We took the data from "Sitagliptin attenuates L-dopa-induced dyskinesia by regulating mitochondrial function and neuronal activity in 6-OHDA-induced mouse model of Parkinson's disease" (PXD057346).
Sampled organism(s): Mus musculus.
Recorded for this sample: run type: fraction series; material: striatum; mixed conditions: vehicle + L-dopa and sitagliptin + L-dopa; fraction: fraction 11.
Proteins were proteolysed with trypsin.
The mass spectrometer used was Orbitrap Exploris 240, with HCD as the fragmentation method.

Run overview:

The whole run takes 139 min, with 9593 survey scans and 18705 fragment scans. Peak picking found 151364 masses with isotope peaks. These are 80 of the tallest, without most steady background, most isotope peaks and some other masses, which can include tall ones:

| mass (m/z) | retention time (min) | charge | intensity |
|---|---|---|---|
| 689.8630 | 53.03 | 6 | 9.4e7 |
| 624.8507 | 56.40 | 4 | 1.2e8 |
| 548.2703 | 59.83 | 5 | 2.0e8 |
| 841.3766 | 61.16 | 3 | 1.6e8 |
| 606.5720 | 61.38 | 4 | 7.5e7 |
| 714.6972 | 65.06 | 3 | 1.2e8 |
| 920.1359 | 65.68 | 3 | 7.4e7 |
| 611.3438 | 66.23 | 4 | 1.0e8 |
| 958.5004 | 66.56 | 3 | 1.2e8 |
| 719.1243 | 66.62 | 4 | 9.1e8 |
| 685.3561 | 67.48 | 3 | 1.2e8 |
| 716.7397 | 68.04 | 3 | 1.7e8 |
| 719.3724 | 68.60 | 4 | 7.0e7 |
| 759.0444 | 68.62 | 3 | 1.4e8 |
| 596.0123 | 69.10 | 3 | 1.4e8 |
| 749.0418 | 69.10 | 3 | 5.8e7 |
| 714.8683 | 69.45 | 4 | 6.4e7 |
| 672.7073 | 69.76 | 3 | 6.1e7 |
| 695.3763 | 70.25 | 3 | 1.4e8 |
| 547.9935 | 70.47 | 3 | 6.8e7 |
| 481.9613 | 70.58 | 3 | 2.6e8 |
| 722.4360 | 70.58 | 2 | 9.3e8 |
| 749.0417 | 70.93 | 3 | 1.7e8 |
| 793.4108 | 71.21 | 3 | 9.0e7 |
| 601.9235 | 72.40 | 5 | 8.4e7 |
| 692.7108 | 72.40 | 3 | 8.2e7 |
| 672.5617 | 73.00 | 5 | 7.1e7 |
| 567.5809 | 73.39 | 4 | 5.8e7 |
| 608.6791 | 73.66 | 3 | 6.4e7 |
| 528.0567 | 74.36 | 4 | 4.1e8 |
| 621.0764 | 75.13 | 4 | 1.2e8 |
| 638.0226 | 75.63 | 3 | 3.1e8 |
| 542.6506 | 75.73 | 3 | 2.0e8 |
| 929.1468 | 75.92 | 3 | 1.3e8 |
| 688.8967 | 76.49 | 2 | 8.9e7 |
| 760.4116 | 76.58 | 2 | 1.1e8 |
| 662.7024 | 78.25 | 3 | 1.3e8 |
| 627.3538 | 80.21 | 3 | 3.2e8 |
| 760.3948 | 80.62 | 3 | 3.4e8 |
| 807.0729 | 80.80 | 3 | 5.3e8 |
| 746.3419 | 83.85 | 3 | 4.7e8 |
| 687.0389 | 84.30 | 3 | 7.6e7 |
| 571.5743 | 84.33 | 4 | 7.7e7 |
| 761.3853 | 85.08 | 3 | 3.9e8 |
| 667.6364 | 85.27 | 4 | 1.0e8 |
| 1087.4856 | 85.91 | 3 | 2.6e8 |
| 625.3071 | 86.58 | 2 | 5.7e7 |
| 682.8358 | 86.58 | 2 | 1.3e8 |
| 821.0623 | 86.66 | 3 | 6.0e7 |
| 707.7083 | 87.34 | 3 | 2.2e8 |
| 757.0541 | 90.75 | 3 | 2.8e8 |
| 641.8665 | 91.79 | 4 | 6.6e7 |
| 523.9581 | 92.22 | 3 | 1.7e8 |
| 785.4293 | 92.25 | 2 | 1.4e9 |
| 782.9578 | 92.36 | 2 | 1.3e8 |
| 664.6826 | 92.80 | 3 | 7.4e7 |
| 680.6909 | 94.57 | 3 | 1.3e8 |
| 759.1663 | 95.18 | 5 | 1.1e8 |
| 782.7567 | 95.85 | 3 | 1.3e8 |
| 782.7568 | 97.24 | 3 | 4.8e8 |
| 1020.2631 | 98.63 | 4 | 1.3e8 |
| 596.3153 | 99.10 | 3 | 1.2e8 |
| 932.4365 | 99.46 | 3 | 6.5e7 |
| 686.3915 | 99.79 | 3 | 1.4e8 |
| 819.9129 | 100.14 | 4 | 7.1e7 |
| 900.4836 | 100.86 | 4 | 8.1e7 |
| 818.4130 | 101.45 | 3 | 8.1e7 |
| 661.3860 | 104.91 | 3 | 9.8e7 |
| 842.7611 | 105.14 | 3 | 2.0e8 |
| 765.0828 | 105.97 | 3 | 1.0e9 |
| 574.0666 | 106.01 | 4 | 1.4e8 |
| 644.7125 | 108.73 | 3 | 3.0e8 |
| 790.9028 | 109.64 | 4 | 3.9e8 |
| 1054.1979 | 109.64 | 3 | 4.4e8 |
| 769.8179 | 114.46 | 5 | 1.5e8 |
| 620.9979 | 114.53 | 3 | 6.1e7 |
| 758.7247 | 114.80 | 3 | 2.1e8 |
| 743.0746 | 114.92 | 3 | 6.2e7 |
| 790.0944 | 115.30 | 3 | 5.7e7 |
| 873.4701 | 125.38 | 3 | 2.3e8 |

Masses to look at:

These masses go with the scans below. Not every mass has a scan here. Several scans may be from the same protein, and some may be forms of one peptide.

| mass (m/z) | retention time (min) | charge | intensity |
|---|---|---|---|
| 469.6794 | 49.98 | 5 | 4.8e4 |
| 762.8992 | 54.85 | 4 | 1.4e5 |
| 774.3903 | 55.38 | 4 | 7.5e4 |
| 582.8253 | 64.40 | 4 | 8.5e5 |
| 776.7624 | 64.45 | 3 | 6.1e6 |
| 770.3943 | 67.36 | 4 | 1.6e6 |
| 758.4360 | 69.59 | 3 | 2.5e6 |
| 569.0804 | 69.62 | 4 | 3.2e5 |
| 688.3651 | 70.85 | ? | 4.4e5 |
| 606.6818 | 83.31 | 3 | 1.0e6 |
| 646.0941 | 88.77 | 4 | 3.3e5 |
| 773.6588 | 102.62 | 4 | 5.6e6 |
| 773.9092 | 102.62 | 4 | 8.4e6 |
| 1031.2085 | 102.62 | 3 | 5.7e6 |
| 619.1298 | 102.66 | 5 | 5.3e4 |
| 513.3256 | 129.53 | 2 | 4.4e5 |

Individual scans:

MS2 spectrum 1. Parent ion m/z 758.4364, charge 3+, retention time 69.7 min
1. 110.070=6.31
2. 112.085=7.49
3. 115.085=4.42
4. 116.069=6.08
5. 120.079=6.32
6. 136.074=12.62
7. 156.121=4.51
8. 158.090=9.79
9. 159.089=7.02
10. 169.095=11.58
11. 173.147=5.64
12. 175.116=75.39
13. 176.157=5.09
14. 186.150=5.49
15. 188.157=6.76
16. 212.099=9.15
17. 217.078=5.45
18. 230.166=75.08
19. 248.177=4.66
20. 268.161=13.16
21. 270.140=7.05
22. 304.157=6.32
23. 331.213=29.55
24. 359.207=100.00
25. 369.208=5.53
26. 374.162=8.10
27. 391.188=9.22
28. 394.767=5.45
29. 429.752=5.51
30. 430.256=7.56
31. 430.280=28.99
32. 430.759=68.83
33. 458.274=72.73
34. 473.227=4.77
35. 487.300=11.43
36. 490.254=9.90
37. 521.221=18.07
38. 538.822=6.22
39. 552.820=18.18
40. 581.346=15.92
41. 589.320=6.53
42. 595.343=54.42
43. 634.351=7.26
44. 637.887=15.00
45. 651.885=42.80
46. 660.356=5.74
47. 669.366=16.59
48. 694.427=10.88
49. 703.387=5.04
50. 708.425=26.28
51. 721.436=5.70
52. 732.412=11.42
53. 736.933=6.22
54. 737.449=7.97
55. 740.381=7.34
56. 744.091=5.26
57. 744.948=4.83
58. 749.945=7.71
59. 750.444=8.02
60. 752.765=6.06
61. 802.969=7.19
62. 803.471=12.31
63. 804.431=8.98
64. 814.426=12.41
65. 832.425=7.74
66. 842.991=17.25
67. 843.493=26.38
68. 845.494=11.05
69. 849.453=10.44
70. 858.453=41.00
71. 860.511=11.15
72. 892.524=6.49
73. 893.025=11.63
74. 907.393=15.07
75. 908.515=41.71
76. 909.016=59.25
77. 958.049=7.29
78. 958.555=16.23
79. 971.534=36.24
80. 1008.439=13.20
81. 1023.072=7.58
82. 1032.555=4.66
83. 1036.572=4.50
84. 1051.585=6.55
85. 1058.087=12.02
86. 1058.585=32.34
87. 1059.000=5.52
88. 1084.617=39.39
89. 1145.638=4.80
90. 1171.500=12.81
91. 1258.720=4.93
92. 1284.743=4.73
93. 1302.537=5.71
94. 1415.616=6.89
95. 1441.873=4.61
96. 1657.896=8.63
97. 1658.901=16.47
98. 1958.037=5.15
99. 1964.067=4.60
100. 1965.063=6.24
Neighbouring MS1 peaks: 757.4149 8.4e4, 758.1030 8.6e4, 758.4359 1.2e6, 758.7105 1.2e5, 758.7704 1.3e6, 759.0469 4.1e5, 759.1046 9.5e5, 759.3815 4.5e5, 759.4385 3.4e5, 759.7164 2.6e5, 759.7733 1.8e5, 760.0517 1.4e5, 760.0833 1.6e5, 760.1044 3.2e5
Candidates: {"[TMT6plex]-EVPNYK[TMT6plex]LITPAVVSER": "very strong"}
Source protein: Small ribosomal subunit protein eS25 (Rps25, P62852)
Assignments: [(175.116, "y1"), (304.157, "y2"), (391.188, "y3"), (490.254, "y4"), (589.320, "y5"), (660.356, "y6"), (858.453, "y8"), (971.534, "y9"), (1084.617, "y10"), (1441.873, "y11"), (721.436, "y11²⁺"), (802.969, "y12²⁺"), (908.515, "y14²⁺"), (958.049, "y15²⁺"), (359.207, "b1"), (458.274, "b2"), (669.366, "b4"), (832.425, "b5"), (595.343, "b6²⁺"), (651.885, "b7²⁺"), (708.425, "b8²⁺"), (842.991, "b11²⁺"), (892.524, "b12²⁺"), (158.090, "y1-NH3"), (374.162, "y3-NH3"), (473.227, "y4-NH3"), (740.381, "y7-NH3"), (1284.743, "b7-H2O"), (749.945, "b9-H2O²⁺"), (331.213, "a1"), (430.280, "a2"), (804.431, "a5"), (752.765, "p-NH3³⁺"), (169.095, "int PA"), (212.099, "int PN"), (217.078, "int SE"), (268.161, "int PAV"), (270.140, "int TPA"), (369.208, "int TPAV"), (732.412, "int PNYK[TMT6plex]"), (845.494, "int PNYK[TMT6plex]L"), (112.085, "Imm-R-NH3"), (136.074, "Imm-Y"), (230.166, "cleaved tag"), (750.444, "b9-H2O²⁺ M+1"), (803.471, "y12²⁺ M+1"), (843.493, "b11²⁺ M+1"), (893.025, "b12²⁺ M+1"), (909.016, "y14²⁺ M+1"), (958.555, "y15²⁺ M+1")]

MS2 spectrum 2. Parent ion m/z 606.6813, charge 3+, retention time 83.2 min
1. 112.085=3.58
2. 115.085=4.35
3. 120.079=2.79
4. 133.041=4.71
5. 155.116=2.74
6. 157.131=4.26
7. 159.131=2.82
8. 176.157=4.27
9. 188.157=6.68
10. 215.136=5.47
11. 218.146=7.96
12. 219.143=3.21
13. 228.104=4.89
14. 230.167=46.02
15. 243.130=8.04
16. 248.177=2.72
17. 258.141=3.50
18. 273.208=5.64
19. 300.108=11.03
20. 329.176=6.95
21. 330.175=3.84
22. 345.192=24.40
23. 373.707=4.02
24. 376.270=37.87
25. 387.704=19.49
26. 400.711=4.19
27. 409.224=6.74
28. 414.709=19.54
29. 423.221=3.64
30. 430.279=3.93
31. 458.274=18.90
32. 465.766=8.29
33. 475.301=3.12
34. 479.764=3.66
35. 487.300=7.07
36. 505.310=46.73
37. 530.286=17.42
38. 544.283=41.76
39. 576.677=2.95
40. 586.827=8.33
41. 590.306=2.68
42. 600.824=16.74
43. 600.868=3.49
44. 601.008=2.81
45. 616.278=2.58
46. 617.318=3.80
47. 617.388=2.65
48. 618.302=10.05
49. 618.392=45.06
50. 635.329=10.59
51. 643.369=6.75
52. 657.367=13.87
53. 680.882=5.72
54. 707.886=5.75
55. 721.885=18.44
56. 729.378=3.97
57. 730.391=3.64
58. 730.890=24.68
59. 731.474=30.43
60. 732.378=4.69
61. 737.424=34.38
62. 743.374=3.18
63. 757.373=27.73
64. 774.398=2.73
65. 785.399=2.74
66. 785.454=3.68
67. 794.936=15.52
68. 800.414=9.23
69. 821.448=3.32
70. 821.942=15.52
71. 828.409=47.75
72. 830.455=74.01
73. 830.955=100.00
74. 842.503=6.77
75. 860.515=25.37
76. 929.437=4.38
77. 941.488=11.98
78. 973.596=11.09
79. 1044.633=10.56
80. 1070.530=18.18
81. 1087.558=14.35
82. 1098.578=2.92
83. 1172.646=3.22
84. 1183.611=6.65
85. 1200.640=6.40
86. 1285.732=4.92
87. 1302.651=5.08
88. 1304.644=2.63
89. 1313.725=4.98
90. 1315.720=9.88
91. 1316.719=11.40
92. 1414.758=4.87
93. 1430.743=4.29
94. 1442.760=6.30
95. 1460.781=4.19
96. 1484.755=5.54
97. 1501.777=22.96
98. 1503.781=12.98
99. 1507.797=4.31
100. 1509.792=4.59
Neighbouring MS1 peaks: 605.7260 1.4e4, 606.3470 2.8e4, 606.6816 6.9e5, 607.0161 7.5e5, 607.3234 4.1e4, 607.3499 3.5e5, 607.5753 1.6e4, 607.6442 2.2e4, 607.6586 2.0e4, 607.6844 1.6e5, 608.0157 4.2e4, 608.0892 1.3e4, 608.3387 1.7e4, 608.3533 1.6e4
Candidates: {"[TMT6plex]-DIC[Carbamidomethyl]RAIELLEK[TMT6plex]": "very strong"}
Source protein: Protein lin-7 homolog C (Lin7c, O88952)
Assignments: [(376.270, "y1"), (505.310, "y2"), (618.392, "y3"), (731.474, "y4"), (860.515, "y5"), (973.596, "y6"), (1044.633, "y7"), (600.868, "y8²⁺"), (680.882, "y9²⁺"), (737.424, "y10²⁺"), (345.192, "b1"), (458.274, "b2"), (618.302, "b3"), (774.398, "b4"), (387.704, "b4²⁺"), (423.221, "b5²⁺"), (479.764, "b6²⁺"), (1087.558, "b7"), (544.283, "b7²⁺"), (1200.640, "b8"), (600.824, "b8²⁺"), (1313.725, "b9"), (657.367, "b9²⁺"), (1442.760, "b10"), (721.885, "b10²⁺"), (487.300, "y2-H2O"), (842.503, "y5-H2O"), (757.373, "b4-NH3"), (828.409, "b5-NH3"), (414.709, "b5-NH3²⁺"), (941.488, "b6-NH3"), (1070.530, "b7-NH3"), (1183.611, "b8-NH3"), (430.279, "a2"), (590.306, "a3"), (1172.646, "a8"), (1285.732, "a9"), (601.008, "p-NH3³⁺"), (215.136, "int IE-CO"), (243.130, "int IE"), (112.085, "Imm-R-NH3"), (133.041, "Imm-C(cam)"), (230.167, "cleaved tag")]

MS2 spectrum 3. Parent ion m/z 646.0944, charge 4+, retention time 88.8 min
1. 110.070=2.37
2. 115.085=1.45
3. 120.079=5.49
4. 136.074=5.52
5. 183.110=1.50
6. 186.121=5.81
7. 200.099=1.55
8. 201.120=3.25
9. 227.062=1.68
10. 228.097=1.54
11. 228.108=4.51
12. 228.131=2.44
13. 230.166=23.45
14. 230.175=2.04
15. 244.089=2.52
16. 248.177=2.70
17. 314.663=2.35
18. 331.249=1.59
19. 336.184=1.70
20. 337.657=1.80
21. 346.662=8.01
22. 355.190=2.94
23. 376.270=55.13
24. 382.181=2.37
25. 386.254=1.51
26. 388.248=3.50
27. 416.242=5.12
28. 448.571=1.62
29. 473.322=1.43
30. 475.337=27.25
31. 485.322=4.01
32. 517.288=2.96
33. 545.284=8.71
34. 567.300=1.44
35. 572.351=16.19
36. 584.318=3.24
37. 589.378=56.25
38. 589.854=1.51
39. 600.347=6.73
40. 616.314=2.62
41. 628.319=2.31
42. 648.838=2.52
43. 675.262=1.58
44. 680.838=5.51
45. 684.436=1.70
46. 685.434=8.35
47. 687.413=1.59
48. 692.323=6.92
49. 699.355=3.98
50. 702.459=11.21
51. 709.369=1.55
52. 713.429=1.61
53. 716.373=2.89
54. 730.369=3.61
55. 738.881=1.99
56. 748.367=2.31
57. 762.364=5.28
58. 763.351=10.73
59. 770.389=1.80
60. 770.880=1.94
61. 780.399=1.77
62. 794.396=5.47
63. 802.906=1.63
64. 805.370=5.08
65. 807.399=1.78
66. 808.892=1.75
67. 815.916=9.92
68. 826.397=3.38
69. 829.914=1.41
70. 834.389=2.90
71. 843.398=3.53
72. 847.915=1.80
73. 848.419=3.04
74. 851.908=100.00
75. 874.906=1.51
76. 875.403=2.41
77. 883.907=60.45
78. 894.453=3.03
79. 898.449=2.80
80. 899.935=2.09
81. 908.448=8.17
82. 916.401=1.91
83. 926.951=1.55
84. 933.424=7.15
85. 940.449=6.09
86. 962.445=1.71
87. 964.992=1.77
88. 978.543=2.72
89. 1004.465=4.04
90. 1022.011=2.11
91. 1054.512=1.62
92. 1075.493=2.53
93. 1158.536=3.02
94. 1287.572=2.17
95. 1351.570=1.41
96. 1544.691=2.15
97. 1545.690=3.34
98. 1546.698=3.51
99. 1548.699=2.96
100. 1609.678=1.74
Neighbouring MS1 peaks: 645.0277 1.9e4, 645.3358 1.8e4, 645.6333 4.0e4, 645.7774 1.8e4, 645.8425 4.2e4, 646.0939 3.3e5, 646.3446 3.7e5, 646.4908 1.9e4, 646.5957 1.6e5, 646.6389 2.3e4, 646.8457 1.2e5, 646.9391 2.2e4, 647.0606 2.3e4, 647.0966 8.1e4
Candidates: {"[TMT6plex]-WEM[Oxidation]AAQLREYQDLLNVK[TMT6plex]": "very strong"}
Source protein: Neurofilament heavy polypeptide (Nefh, P19246)
Assignments: [(376.270, "y1"), (475.337, "y2"), (589.378, "y3"), (702.459, "y4"), (416.242, "b1"), (545.284, "b2"), (692.323, "b3"), (763.351, "b4"), (834.389, "b5"), (962.445, "b6"), (616.314, "b8²⁺"), (680.838, "b9²⁺"), (762.364, "b10²⁺"), (826.397, "b11²⁺"), (883.907, "b12²⁺"), (940.449, "b13²⁺"), (572.351, "y3-NH3"), (685.434, "y4-NH3"), (628.319, "b3-CH4SO"), (699.355, "b4-CH4SO"), (770.389, "b5-CH4SO"), (898.449, "b6-CH4SO"), (874.906, "b12-H2O²⁺"), (875.403, "b12-NH3²⁺"), (388.248, "a1"), (517.288, "a2"), (200.099, "int AQ"), (228.131, "int LN"), (244.089, "int QD"), (136.074, "Imm-Y"), (230.166, "cleaved tag")]

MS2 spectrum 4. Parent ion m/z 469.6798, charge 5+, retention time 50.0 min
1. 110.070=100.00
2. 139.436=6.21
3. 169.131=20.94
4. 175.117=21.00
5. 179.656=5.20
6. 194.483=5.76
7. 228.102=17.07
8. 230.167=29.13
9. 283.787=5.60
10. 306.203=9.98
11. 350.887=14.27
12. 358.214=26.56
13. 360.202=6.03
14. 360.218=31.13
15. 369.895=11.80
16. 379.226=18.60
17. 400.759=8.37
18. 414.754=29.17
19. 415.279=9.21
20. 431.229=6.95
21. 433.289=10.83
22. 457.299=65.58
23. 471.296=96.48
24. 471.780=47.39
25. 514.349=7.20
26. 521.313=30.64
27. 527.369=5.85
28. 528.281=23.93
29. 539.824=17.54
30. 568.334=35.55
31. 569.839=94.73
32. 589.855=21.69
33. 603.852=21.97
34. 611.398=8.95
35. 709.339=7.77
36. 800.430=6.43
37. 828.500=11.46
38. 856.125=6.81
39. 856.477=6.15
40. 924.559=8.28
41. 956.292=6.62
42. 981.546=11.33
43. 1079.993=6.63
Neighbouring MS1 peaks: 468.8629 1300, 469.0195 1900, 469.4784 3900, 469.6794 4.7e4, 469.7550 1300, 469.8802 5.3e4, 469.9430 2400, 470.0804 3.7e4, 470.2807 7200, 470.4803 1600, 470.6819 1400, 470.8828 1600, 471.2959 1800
Candidates: {"[TMT6plex]-TLRDLIHGAPVGK[TMT6plex]PAANR": "very strong"}
Source protein: Structural maintenance of chromosomes protein 1A (Smc1a, Q9CU62)
Assignments: [(175.117, "y1"), (431.229, "y4"), (528.281, "y5"), (471.780, "y7²⁺"), (521.313, "y8²⁺"), (569.839, "y9²⁺"), (358.214, "b4²⁺"), (828.500, "b5"), (414.754, "b5²⁺"), (471.296, "b6²⁺"), (539.824, "b7²⁺"), (360.218, "b7³⁺"), (568.334, "b8²⁺"), (379.226, "b8³⁺"), (603.852, "b9²⁺"), (924.559, "b6-NH3"), (415.279, "int GK[TMT6plex]"), (514.349, "int VGK[TMT6plex]"), (611.398, "int PVGK[TMT6plex]"), (110.070, "Imm-H"), (230.167, "cleaved tag")]

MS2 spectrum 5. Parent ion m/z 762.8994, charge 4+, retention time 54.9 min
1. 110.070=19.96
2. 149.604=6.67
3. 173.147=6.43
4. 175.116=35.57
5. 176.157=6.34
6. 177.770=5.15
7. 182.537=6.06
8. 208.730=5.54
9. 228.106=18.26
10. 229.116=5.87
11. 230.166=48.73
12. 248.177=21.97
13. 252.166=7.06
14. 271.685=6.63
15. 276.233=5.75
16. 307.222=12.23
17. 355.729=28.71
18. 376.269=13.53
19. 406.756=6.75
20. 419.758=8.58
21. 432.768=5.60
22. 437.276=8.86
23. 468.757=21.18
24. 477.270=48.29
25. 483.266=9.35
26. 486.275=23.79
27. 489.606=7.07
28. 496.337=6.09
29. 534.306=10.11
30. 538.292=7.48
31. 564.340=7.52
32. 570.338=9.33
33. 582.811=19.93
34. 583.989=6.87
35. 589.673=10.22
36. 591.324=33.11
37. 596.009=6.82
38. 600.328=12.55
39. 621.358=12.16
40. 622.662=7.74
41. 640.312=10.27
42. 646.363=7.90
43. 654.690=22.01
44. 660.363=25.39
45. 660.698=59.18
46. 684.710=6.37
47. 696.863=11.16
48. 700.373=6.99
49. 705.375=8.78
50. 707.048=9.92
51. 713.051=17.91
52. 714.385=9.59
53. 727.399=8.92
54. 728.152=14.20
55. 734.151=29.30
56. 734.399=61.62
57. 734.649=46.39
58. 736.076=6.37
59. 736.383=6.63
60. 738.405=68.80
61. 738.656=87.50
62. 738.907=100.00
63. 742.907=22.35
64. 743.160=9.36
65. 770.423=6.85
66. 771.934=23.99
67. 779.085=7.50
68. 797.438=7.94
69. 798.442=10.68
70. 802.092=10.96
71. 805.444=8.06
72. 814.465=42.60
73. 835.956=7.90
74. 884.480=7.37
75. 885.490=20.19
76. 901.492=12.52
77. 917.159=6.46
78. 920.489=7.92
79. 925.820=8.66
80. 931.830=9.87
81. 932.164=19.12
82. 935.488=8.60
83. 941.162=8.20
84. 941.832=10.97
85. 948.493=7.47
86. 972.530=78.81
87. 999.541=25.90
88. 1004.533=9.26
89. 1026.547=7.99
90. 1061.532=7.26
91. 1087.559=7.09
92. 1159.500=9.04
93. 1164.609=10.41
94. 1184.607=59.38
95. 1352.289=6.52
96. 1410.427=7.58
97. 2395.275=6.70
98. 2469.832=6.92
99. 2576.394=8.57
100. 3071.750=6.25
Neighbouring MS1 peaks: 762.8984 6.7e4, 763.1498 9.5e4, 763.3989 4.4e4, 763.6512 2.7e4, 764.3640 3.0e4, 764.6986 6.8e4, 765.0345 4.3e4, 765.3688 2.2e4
Candidates: {"[TMT6plex]-RRVS[Phospho]QDLDVEK[TMT6plex]PDASPTSLQLR": "very strong"}
Source protein: SAM and SH3 domain-containing protein 1 (Sash1, P59808)
Assignments: [(175.116, "y1"), (814.465, "y7"), (901.492, "y8"), (972.530, "y9"), (1087.559, "y10"), (1184.607, "y11"), (835.956, "y13²⁺"), (885.490, "y14²⁺"), (999.541, "y16²⁺"), (271.685, "b2²⁺"), (640.312, "b8²⁺"), (797.438, "y7-NH3"), (355.729, "b4-H3PO4²⁺"), (419.758, "b5-H3PO4²⁺"), (477.270, "b6-H3PO4²⁺"), (591.324, "b8-H3PO4²⁺"), (705.375, "b10-H3PO4²⁺"), (738.405, "p-H3PO4⁴⁺"), (570.338, "int K[TMT6plex]PD"), (230.166, "cleaved tag"), (738.656, "p-H3PO4⁴⁺ M+1"), (738.907, "p-H3PO4⁴⁺ M+2")]

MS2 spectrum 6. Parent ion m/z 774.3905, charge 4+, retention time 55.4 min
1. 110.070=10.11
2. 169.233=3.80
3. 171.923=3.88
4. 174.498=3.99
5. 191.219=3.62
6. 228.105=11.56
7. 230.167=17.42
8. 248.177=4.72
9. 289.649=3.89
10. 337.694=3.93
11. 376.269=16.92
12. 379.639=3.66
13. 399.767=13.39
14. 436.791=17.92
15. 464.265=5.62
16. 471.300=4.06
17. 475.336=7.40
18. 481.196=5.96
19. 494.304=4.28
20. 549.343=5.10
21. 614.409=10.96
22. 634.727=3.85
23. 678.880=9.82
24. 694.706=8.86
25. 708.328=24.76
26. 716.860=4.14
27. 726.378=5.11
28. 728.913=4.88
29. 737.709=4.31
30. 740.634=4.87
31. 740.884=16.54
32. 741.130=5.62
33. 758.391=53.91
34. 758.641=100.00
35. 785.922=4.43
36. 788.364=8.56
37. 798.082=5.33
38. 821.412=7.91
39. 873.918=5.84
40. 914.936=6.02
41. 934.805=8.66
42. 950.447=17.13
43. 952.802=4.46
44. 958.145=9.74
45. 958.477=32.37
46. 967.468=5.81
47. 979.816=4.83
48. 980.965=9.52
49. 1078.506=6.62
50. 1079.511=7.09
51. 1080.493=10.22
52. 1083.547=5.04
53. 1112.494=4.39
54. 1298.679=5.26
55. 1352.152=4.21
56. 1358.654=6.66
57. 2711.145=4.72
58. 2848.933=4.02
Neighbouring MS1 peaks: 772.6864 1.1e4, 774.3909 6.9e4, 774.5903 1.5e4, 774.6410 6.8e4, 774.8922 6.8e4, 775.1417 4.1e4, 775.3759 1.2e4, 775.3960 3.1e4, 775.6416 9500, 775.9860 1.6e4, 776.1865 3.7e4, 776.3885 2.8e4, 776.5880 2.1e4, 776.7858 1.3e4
Candidates: {"[TMT6plex]-YAEDLEQPERDVATNM[Oxidation]DQIRVK[TMT6plex]": "strong"}
Source protein: SAM and SH3 domain-containing protein 1 (Sash1, P59808)
Assignments: [(376.269, "y1"), (475.336, "y2"), (436.791, "y5²⁺"), (494.304, "y6²⁺"), (464.265, "b2"), (708.328, "b4"), (821.412, "b5"), (950.447, "b6"), (1078.506, "b7"), (788.364, "b11²⁺"), (980.965, "b15²⁺"), (614.409, "y3-NH3"), (914.936, "b14-H2O²⁺"), (758.391, "p-CH4SO⁴⁺"), (230.167, "cleaved tag"), (758.641, "p-CH4SO⁴⁺ M+1"), (1079.511, "b7 M+1")]

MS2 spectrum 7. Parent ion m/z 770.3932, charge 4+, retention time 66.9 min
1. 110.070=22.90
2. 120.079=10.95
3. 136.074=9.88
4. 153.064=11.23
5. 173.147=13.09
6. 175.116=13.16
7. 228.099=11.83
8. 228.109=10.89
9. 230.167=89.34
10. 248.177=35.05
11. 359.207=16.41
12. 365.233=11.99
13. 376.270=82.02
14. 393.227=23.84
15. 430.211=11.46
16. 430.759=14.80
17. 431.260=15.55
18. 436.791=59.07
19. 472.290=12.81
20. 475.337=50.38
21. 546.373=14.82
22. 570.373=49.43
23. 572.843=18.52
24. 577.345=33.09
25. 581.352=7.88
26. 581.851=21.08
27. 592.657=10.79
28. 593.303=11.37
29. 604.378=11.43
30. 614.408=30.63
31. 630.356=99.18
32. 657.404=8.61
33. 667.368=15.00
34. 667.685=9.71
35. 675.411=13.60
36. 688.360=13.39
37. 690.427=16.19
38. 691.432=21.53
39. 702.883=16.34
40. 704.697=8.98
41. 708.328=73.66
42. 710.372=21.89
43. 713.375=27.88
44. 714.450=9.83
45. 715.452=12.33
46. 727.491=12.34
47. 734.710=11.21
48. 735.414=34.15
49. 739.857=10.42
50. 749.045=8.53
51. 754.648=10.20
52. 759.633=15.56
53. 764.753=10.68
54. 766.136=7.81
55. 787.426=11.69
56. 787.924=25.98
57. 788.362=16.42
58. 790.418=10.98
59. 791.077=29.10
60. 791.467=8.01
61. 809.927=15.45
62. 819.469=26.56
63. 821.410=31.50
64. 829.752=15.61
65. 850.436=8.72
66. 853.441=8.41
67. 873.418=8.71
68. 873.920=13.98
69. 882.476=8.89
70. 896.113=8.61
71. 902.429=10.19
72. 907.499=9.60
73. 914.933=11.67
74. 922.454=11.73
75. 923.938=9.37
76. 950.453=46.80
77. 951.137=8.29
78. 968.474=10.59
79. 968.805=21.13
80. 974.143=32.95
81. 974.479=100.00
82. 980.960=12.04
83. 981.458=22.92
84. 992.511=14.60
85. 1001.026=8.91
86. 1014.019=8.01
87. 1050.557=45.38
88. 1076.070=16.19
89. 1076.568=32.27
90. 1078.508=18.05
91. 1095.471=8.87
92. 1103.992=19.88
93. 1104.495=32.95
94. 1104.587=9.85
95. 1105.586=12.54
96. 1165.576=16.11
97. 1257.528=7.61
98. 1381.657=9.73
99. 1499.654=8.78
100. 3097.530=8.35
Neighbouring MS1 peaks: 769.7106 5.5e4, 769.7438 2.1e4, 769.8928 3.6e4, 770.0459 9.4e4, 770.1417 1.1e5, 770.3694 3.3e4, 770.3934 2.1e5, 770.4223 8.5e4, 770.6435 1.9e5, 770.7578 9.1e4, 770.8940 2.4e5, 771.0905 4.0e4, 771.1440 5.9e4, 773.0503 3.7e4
Relative to scan 6, the neutral mass is about 15.99 Da lighter. Recurring here: scan 6's b5, b6, b7, b11²⁺, b15²⁺, y1, y2 and y5²⁺.
Candidates: {"[TMT6plex]-YAEDLEQPERDVATNMDQIRVK[TMT6plex]": "very strong"}
Source protein: SAM and SH3 domain-containing protein 1 (Sash1, P59808)
Assignments: [(376.270, "y1"), (475.337, "y2"), (436.791, "y5²⁺"), (667.368, "y9²⁺"), (702.883, "y10²⁺"), (809.927, "y12²⁺"), (1001.026, "y15²⁺"), (667.685, "y15³⁺"), (710.372, "y16³⁺"), (791.077, "y18³⁺"), (896.113, "y21³⁺"), (393.227, "b1"), (593.303, "b3"), (708.328, "b4"), (821.410, "b5"), (950.453, "b6"), (1078.508, "b7"), (788.362, "b11²⁺"), (873.418, "b13²⁺"), (923.938, "b14²⁺"), (980.960, "b15²⁺"), (1103.992, "b17²⁺"), (614.408, "y3-NH3"), (727.491, "y4-NH3"), (992.511, "y15-NH3²⁺"), (914.933, "b14-H2O²⁺"), (1095.471, "b17-NH3²⁺"), (365.233, "a1"), (922.454, "a6"), (766.136, "p-NH3⁴⁺"), (136.074, "Imm-Y"), (230.167, "cleaved tag"), (873.920, "b13²⁺ M+1"), (981.458, "b15²⁺ M+1"), (1104.495, "b17²⁺ M+1")]

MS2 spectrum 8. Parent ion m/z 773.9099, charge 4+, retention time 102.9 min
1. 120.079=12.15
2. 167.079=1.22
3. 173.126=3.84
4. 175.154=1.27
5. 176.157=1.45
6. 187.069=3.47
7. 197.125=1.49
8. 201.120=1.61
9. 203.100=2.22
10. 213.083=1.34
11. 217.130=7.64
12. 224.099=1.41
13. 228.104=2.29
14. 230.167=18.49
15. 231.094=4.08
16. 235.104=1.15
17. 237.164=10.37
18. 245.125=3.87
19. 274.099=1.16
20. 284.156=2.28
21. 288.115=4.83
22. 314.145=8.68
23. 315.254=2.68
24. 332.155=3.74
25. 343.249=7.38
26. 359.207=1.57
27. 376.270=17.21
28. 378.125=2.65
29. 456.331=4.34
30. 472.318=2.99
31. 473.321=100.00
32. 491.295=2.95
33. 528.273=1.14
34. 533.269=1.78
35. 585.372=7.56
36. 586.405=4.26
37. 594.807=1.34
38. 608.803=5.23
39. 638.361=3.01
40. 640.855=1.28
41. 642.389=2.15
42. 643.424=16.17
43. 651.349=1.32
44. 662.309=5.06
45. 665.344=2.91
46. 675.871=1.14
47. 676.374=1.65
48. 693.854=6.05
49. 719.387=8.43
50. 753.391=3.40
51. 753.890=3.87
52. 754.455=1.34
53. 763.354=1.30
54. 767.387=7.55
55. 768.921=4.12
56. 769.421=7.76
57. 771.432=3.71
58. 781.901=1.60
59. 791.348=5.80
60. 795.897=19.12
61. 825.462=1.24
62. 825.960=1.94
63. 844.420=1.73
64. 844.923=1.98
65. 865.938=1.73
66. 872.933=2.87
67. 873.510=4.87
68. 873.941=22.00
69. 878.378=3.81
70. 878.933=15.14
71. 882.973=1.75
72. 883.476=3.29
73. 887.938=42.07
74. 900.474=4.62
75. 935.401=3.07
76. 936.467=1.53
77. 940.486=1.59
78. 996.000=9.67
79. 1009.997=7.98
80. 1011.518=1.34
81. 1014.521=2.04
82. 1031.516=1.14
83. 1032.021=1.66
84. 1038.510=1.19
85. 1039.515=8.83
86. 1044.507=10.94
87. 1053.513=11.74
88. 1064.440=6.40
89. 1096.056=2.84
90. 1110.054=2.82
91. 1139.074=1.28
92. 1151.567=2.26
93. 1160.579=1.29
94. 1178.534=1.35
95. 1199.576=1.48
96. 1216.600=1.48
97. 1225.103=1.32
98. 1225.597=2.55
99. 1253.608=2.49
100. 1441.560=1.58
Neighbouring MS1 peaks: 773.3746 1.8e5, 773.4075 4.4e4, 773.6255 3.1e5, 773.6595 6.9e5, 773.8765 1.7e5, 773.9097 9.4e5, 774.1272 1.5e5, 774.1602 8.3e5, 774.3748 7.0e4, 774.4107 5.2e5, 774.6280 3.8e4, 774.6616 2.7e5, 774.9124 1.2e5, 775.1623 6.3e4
Candidates: {"[TMT6plex]-LLEGEEC[Carbamidomethyl]RIGFGPSPFSLTEGLPK[TMT6plex] as its M+1 isotope": "very strong"}
Source protein: Neurofilament heavy polypeptide (Nefh, P19246)
Assignments: [(376.270, "y1"), (473.321, "y2"), (237.164, "y2²⁺"), (586.405, "y3"), (643.424, "y4"), (873.510, "y6"), (343.249, "b1"), (456.331, "b2"), (585.372, "b3"), (642.389, "b4"), (771.432, "b5"), (900.474, "b6"), (1216.600, "b8"), (608.803, "b8²⁺"), (665.344, "b9²⁺"), (693.854, "b10²⁺"), (767.387, "b11²⁺"), (795.897, "b12²⁺"), (844.420, "b13²⁺"), (887.938, "b14²⁺"), (936.467, "b15²⁺"), (1009.997, "b16²⁺"), (1053.513, "b17²⁺"), (1110.054, "b18²⁺"), (1160.579, "b19²⁺"), (1225.103, "b20²⁺"), (1253.608, "b21²⁺"), (754.455, "y5-H2O"), (1199.576, "b8-NH3"), (878.933, "b14-H2O²⁺"), (1044.507, "b17-H2O²⁺"), (1151.567, "b19-H2O²⁺"), (315.254, "a1"), (173.126, "int SL-CO"), (187.069, "int EG"), (201.120, "int SL"), (203.100, "int TE-CO"), (213.083, "int TE-H2O"), (217.130, "int PF-CO"), (231.094, "int TE"), (235.104, "int FS"), (245.125, "int PF"), (288.115, "int TEG"), (314.145, "int SPF-H2O"), (332.155, "int SPF"), (120.079, "Imm-F"), (230.167, "cleaved tag"), (844.923, "b13²⁺ M+1"), (1225.597, "b20²⁺ M+1")]

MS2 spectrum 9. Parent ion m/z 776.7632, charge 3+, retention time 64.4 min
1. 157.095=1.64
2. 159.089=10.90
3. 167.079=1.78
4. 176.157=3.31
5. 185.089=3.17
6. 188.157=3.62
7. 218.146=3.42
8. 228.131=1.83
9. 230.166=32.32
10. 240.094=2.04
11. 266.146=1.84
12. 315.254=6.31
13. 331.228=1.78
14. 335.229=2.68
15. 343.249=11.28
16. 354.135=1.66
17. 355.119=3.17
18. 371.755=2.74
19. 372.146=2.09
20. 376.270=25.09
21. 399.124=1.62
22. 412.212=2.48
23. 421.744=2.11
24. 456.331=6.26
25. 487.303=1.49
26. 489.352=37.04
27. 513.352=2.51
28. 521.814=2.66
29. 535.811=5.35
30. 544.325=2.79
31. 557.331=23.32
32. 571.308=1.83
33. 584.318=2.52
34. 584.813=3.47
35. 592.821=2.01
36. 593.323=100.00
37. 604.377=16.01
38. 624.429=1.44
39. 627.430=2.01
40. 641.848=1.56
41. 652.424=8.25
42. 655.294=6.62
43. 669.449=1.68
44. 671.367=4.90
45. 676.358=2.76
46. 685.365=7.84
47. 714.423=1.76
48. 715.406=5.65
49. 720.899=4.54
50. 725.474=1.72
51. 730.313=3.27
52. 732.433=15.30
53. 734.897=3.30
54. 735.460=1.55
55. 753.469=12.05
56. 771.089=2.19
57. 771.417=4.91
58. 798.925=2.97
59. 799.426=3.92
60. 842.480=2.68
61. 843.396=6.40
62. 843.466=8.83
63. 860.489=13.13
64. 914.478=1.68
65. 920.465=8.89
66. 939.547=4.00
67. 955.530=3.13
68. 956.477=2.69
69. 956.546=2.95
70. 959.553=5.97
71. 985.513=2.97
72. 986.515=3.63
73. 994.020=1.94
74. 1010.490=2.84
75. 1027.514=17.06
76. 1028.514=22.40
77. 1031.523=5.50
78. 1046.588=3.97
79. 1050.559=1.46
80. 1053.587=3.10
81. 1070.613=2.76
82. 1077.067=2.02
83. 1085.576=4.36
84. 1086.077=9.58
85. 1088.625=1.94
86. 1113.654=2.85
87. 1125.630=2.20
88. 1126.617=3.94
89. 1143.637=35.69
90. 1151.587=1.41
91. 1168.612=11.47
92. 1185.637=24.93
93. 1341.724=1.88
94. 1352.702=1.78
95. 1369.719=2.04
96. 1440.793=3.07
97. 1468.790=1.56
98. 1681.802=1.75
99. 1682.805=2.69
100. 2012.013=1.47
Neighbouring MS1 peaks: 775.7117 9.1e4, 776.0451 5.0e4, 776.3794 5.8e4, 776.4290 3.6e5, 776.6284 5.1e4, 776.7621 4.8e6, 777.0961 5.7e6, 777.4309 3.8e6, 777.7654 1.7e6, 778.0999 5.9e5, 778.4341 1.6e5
Candidates: {"[TMT6plex]-LIGRTWNDPSVQQDIK[TMT6plex]": "very strong"}
Source protein: Endoplasmic reticulum chaperone BiP (Hspa5, P20029)
Assignments: [(376.270, "y1"), (489.352, "y2"), (604.377, "y3"), (732.433, "y4"), (860.489, "y5"), (959.553, "y6"), (1046.588, "y7"), (1143.637, "y8"), (343.249, "b1"), (456.331, "b2"), (513.352, "b3"), (669.449, "b4"), (335.229, "b4²⁺"), (1070.613, "b7"), (535.811, "b7²⁺"), (1185.637, "b8"), (593.323, "b8²⁺"), (641.848, "b9²⁺"), (1369.719, "b10"), (685.365, "b10²⁺"), (1468.790, "b11"), (734.897, "b11²⁺"), (798.925, "b12²⁺"), (920.465, "b14²⁺"), (714.423, "y4-H2O"), (715.406, "y4-NH3"), (842.480, "y5-H2O"), (843.466, "y5-NH3"), (421.744, "y5-H2O²⁺"), (1125.630, "y8-H2O"), (1126.617, "y8-NH3"), (652.424, "b4-NH3"), (753.469, "b5-NH3"), (939.547, "b6-NH3"), (1053.587, "b7-NH3"), (1168.612, "b8-NH3"), (584.318, "b8-H2O²⁺"), (584.813, "b8-NH3²⁺"), (1352.702, "b10-NH3"), (676.358, "b10-H2O²⁺"), (315.254, "a1"), (1341.724, "a10"), (1440.793, "a11"), (771.089, "p-NH3³⁺"), (157.095, "int PS-CO"), (167.079, "int PS-H2O"), (185.089, "int PS"), (228.131, "int VQ"), (372.146, "int QQD"), (412.212, "int PSVQ"), (655.294, "int PSVQQD"), (159.089, "Imm-W"), (230.166, "cleaved tag"), (799.426, "b12²⁺ M+1")]

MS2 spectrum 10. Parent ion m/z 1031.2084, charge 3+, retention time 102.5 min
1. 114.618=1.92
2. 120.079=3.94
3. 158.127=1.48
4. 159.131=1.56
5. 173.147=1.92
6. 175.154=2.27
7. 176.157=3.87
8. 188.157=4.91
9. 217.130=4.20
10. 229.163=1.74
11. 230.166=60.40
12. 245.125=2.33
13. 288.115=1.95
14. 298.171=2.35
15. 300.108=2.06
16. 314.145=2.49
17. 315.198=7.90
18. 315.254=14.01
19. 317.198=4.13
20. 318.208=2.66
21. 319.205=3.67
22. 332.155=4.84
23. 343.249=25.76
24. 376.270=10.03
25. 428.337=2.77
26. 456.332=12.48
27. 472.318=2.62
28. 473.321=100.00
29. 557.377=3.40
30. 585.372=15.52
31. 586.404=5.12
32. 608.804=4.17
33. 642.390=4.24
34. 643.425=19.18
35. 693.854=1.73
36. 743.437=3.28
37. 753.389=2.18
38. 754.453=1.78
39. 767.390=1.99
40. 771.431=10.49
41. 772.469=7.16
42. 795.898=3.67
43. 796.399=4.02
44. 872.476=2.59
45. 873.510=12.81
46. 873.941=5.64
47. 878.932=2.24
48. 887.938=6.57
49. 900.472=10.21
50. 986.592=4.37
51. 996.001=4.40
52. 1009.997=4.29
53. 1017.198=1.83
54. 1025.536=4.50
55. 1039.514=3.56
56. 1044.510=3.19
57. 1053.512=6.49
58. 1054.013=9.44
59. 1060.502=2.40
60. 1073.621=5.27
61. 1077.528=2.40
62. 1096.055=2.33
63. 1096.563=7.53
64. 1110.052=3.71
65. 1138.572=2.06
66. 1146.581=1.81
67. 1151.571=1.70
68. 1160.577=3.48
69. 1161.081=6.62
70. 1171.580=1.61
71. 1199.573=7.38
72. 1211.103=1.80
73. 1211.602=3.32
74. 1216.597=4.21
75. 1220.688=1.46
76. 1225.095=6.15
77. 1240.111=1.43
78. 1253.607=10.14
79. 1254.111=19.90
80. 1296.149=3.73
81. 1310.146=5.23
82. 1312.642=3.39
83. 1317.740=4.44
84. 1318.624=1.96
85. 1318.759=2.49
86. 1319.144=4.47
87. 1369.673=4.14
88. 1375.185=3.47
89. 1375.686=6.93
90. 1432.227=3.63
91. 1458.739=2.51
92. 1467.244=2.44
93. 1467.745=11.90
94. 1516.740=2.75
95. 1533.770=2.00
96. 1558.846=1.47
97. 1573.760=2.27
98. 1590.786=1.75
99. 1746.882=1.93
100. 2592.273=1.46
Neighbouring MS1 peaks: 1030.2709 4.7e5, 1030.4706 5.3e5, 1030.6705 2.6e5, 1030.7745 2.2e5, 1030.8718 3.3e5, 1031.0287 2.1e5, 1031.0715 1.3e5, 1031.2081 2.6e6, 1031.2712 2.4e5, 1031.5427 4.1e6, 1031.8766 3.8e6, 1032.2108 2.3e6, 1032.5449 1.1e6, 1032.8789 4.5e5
Candidates: {"[TMT6plex]-LLEGEEC[Carbamidomethyl]RIGFGPSPFSLTEGLPK[TMT6plex]": "very strong"}
Source protein: Neurofilament heavy polypeptide (Nefh, P19246)
Assignments: [(376.270, "y1"), (473.321, "y2"), (586.404, "y3"), (643.425, "y4"), (772.469, "y5"), (873.510, "y6"), (986.592, "y7"), (1073.621, "y8"), (1220.688, "y9"), (1317.740, "y10"), (1558.846, "y13"), (1096.563, "y18²⁺"), (1375.185, "y23²⁺"), (343.249, "b1"), (456.332, "b2"), (585.372, "b3"), (642.390, "b4"), (771.431, "b5"), (900.472, "b6"), (1060.502, "b7"), (1216.597, "b8"), (608.804, "b8²⁺"), (693.854, "b10²⁺"), (1533.770, "b11"), (767.390, "b11²⁺"), (1590.786, "b12"), (795.898, "b12²⁺"), (887.938, "b14²⁺"), (1009.997, "b16²⁺"), (1053.512, "b17²⁺"), (1110.052, "b18²⁺"), (1160.577, "b19²⁺"), (1225.095, "b20²⁺"), (1253.607, "b21²⁺"), (1310.146, "b22²⁺"), (754.453, "y5-H2O"), (1199.573, "b8-NH3"), (1369.673, "b10-NH3"), (1516.740, "b11-NH3"), (1573.760, "b12-NH3"), (878.932, "b14-H2O²⁺"), (1044.510, "b17-H2O²⁺"), (1151.571, "b19-H2O²⁺"), (315.254, "a1"), (428.337, "a2"), (557.377, "a3"), (743.437, "a5"), (872.476, "a6"), (1025.536, "p-NH3³⁺"), (217.130, "int PF-CO"), (245.125, "int PF"), (288.115, "int TEG"), (314.145, "int SPF-H2O"), (332.155, "int SPF"), (120.079, "Imm-F"), (230.166, "cleaved tag"), (796.399, "b12²⁺ M+1"), (1054.013, "b17²⁺ M+1"), (1161.081, "b19²⁺ M+1"), (1254.111, "b21²⁺ M+1"), (1375.686, "y23²⁺ M+1")]

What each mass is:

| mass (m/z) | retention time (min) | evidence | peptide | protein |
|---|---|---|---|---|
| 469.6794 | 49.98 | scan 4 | [TMT6plex]-TLRDLIHGAPVGK[TMT6plex]PAANR | Smc1a |
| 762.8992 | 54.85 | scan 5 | [TMT6plex]-RRVS[Phospho]QDLDVEK[TMT6plex]PDASPTSLQLR | Sash1 |
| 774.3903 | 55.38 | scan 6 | [TMT6plex]-YAEDLEQPERDVATNM[Oxidation]DQIRVK[TMT6plex] | Sash1 |
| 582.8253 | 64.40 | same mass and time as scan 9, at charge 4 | [TMT6plex]-LIGRTWNDPSVQQDIK[TMT6plex] | Hspa5 |
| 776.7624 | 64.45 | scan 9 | [TMT6plex]-LIGRTWNDPSVQQDIK[TMT6plex] | Hspa5 |
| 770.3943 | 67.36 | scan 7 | [TMT6plex]-YAEDLEQPERDVATNMDQIRVK[TMT6plex] | Sash1 |
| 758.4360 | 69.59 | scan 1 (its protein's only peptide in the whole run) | [TMT6plex]-EVPNYK[TMT6plex]LITPAVVSER | Rps25 (rests on one peptide) |
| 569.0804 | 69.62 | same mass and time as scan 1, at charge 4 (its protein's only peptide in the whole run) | [TMT6plex]-EVPNYK[TMT6plex]LITPAVVSER | Rps25 (rests on one peptide) |
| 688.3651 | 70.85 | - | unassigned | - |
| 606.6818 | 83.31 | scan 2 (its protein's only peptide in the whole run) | [TMT6plex]-DIC[Carbamidomethyl]RAIELLEK[TMT6plex] | Lin7c (rests on one peptide) |
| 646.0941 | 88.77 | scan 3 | [TMT6plex]-WEM[Oxidation]AAQLREYQDLLNVK[TMT6plex] | Nefh |
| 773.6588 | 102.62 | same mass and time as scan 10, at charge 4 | [TMT6plex]-LLEGEEC[Carbamidomethyl]RIGFGPSPFSLTEGLPK[TMT6plex] | Nefh |
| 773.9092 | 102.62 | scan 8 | [TMT6plex]-LLEGEEC[Carbamidomethyl]RIGFGPSPFSLTEGLPK[TMT6plex] as its M+1 isotope | Nefh |
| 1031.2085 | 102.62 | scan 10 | [TMT6plex]-LLEGEEC[Carbamidomethyl]RIGFGPSPFSLTEGLPK[TMT6plex] | Nefh |
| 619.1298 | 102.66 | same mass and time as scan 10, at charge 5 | [TMT6plex]-LLEGEEC[Carbamidomethyl]RIGFGPSPFSLTEGLPK[TMT6plex] | Nefh |
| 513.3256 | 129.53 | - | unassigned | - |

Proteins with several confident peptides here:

- Scans 3, 8 and 10: 2 peptides of Neurofilament heavy polypeptide (Nefh, P19246). These scans cover residues 374-390 and 403-426 of its 1090 residues.
- Scans 5, 6 and 7: 2 peptides of SAM and SH3 domain-containing protein 1 (Sash1, P59808). These scans cover residues 80-101 and 1113-1134 of its 1230 residues.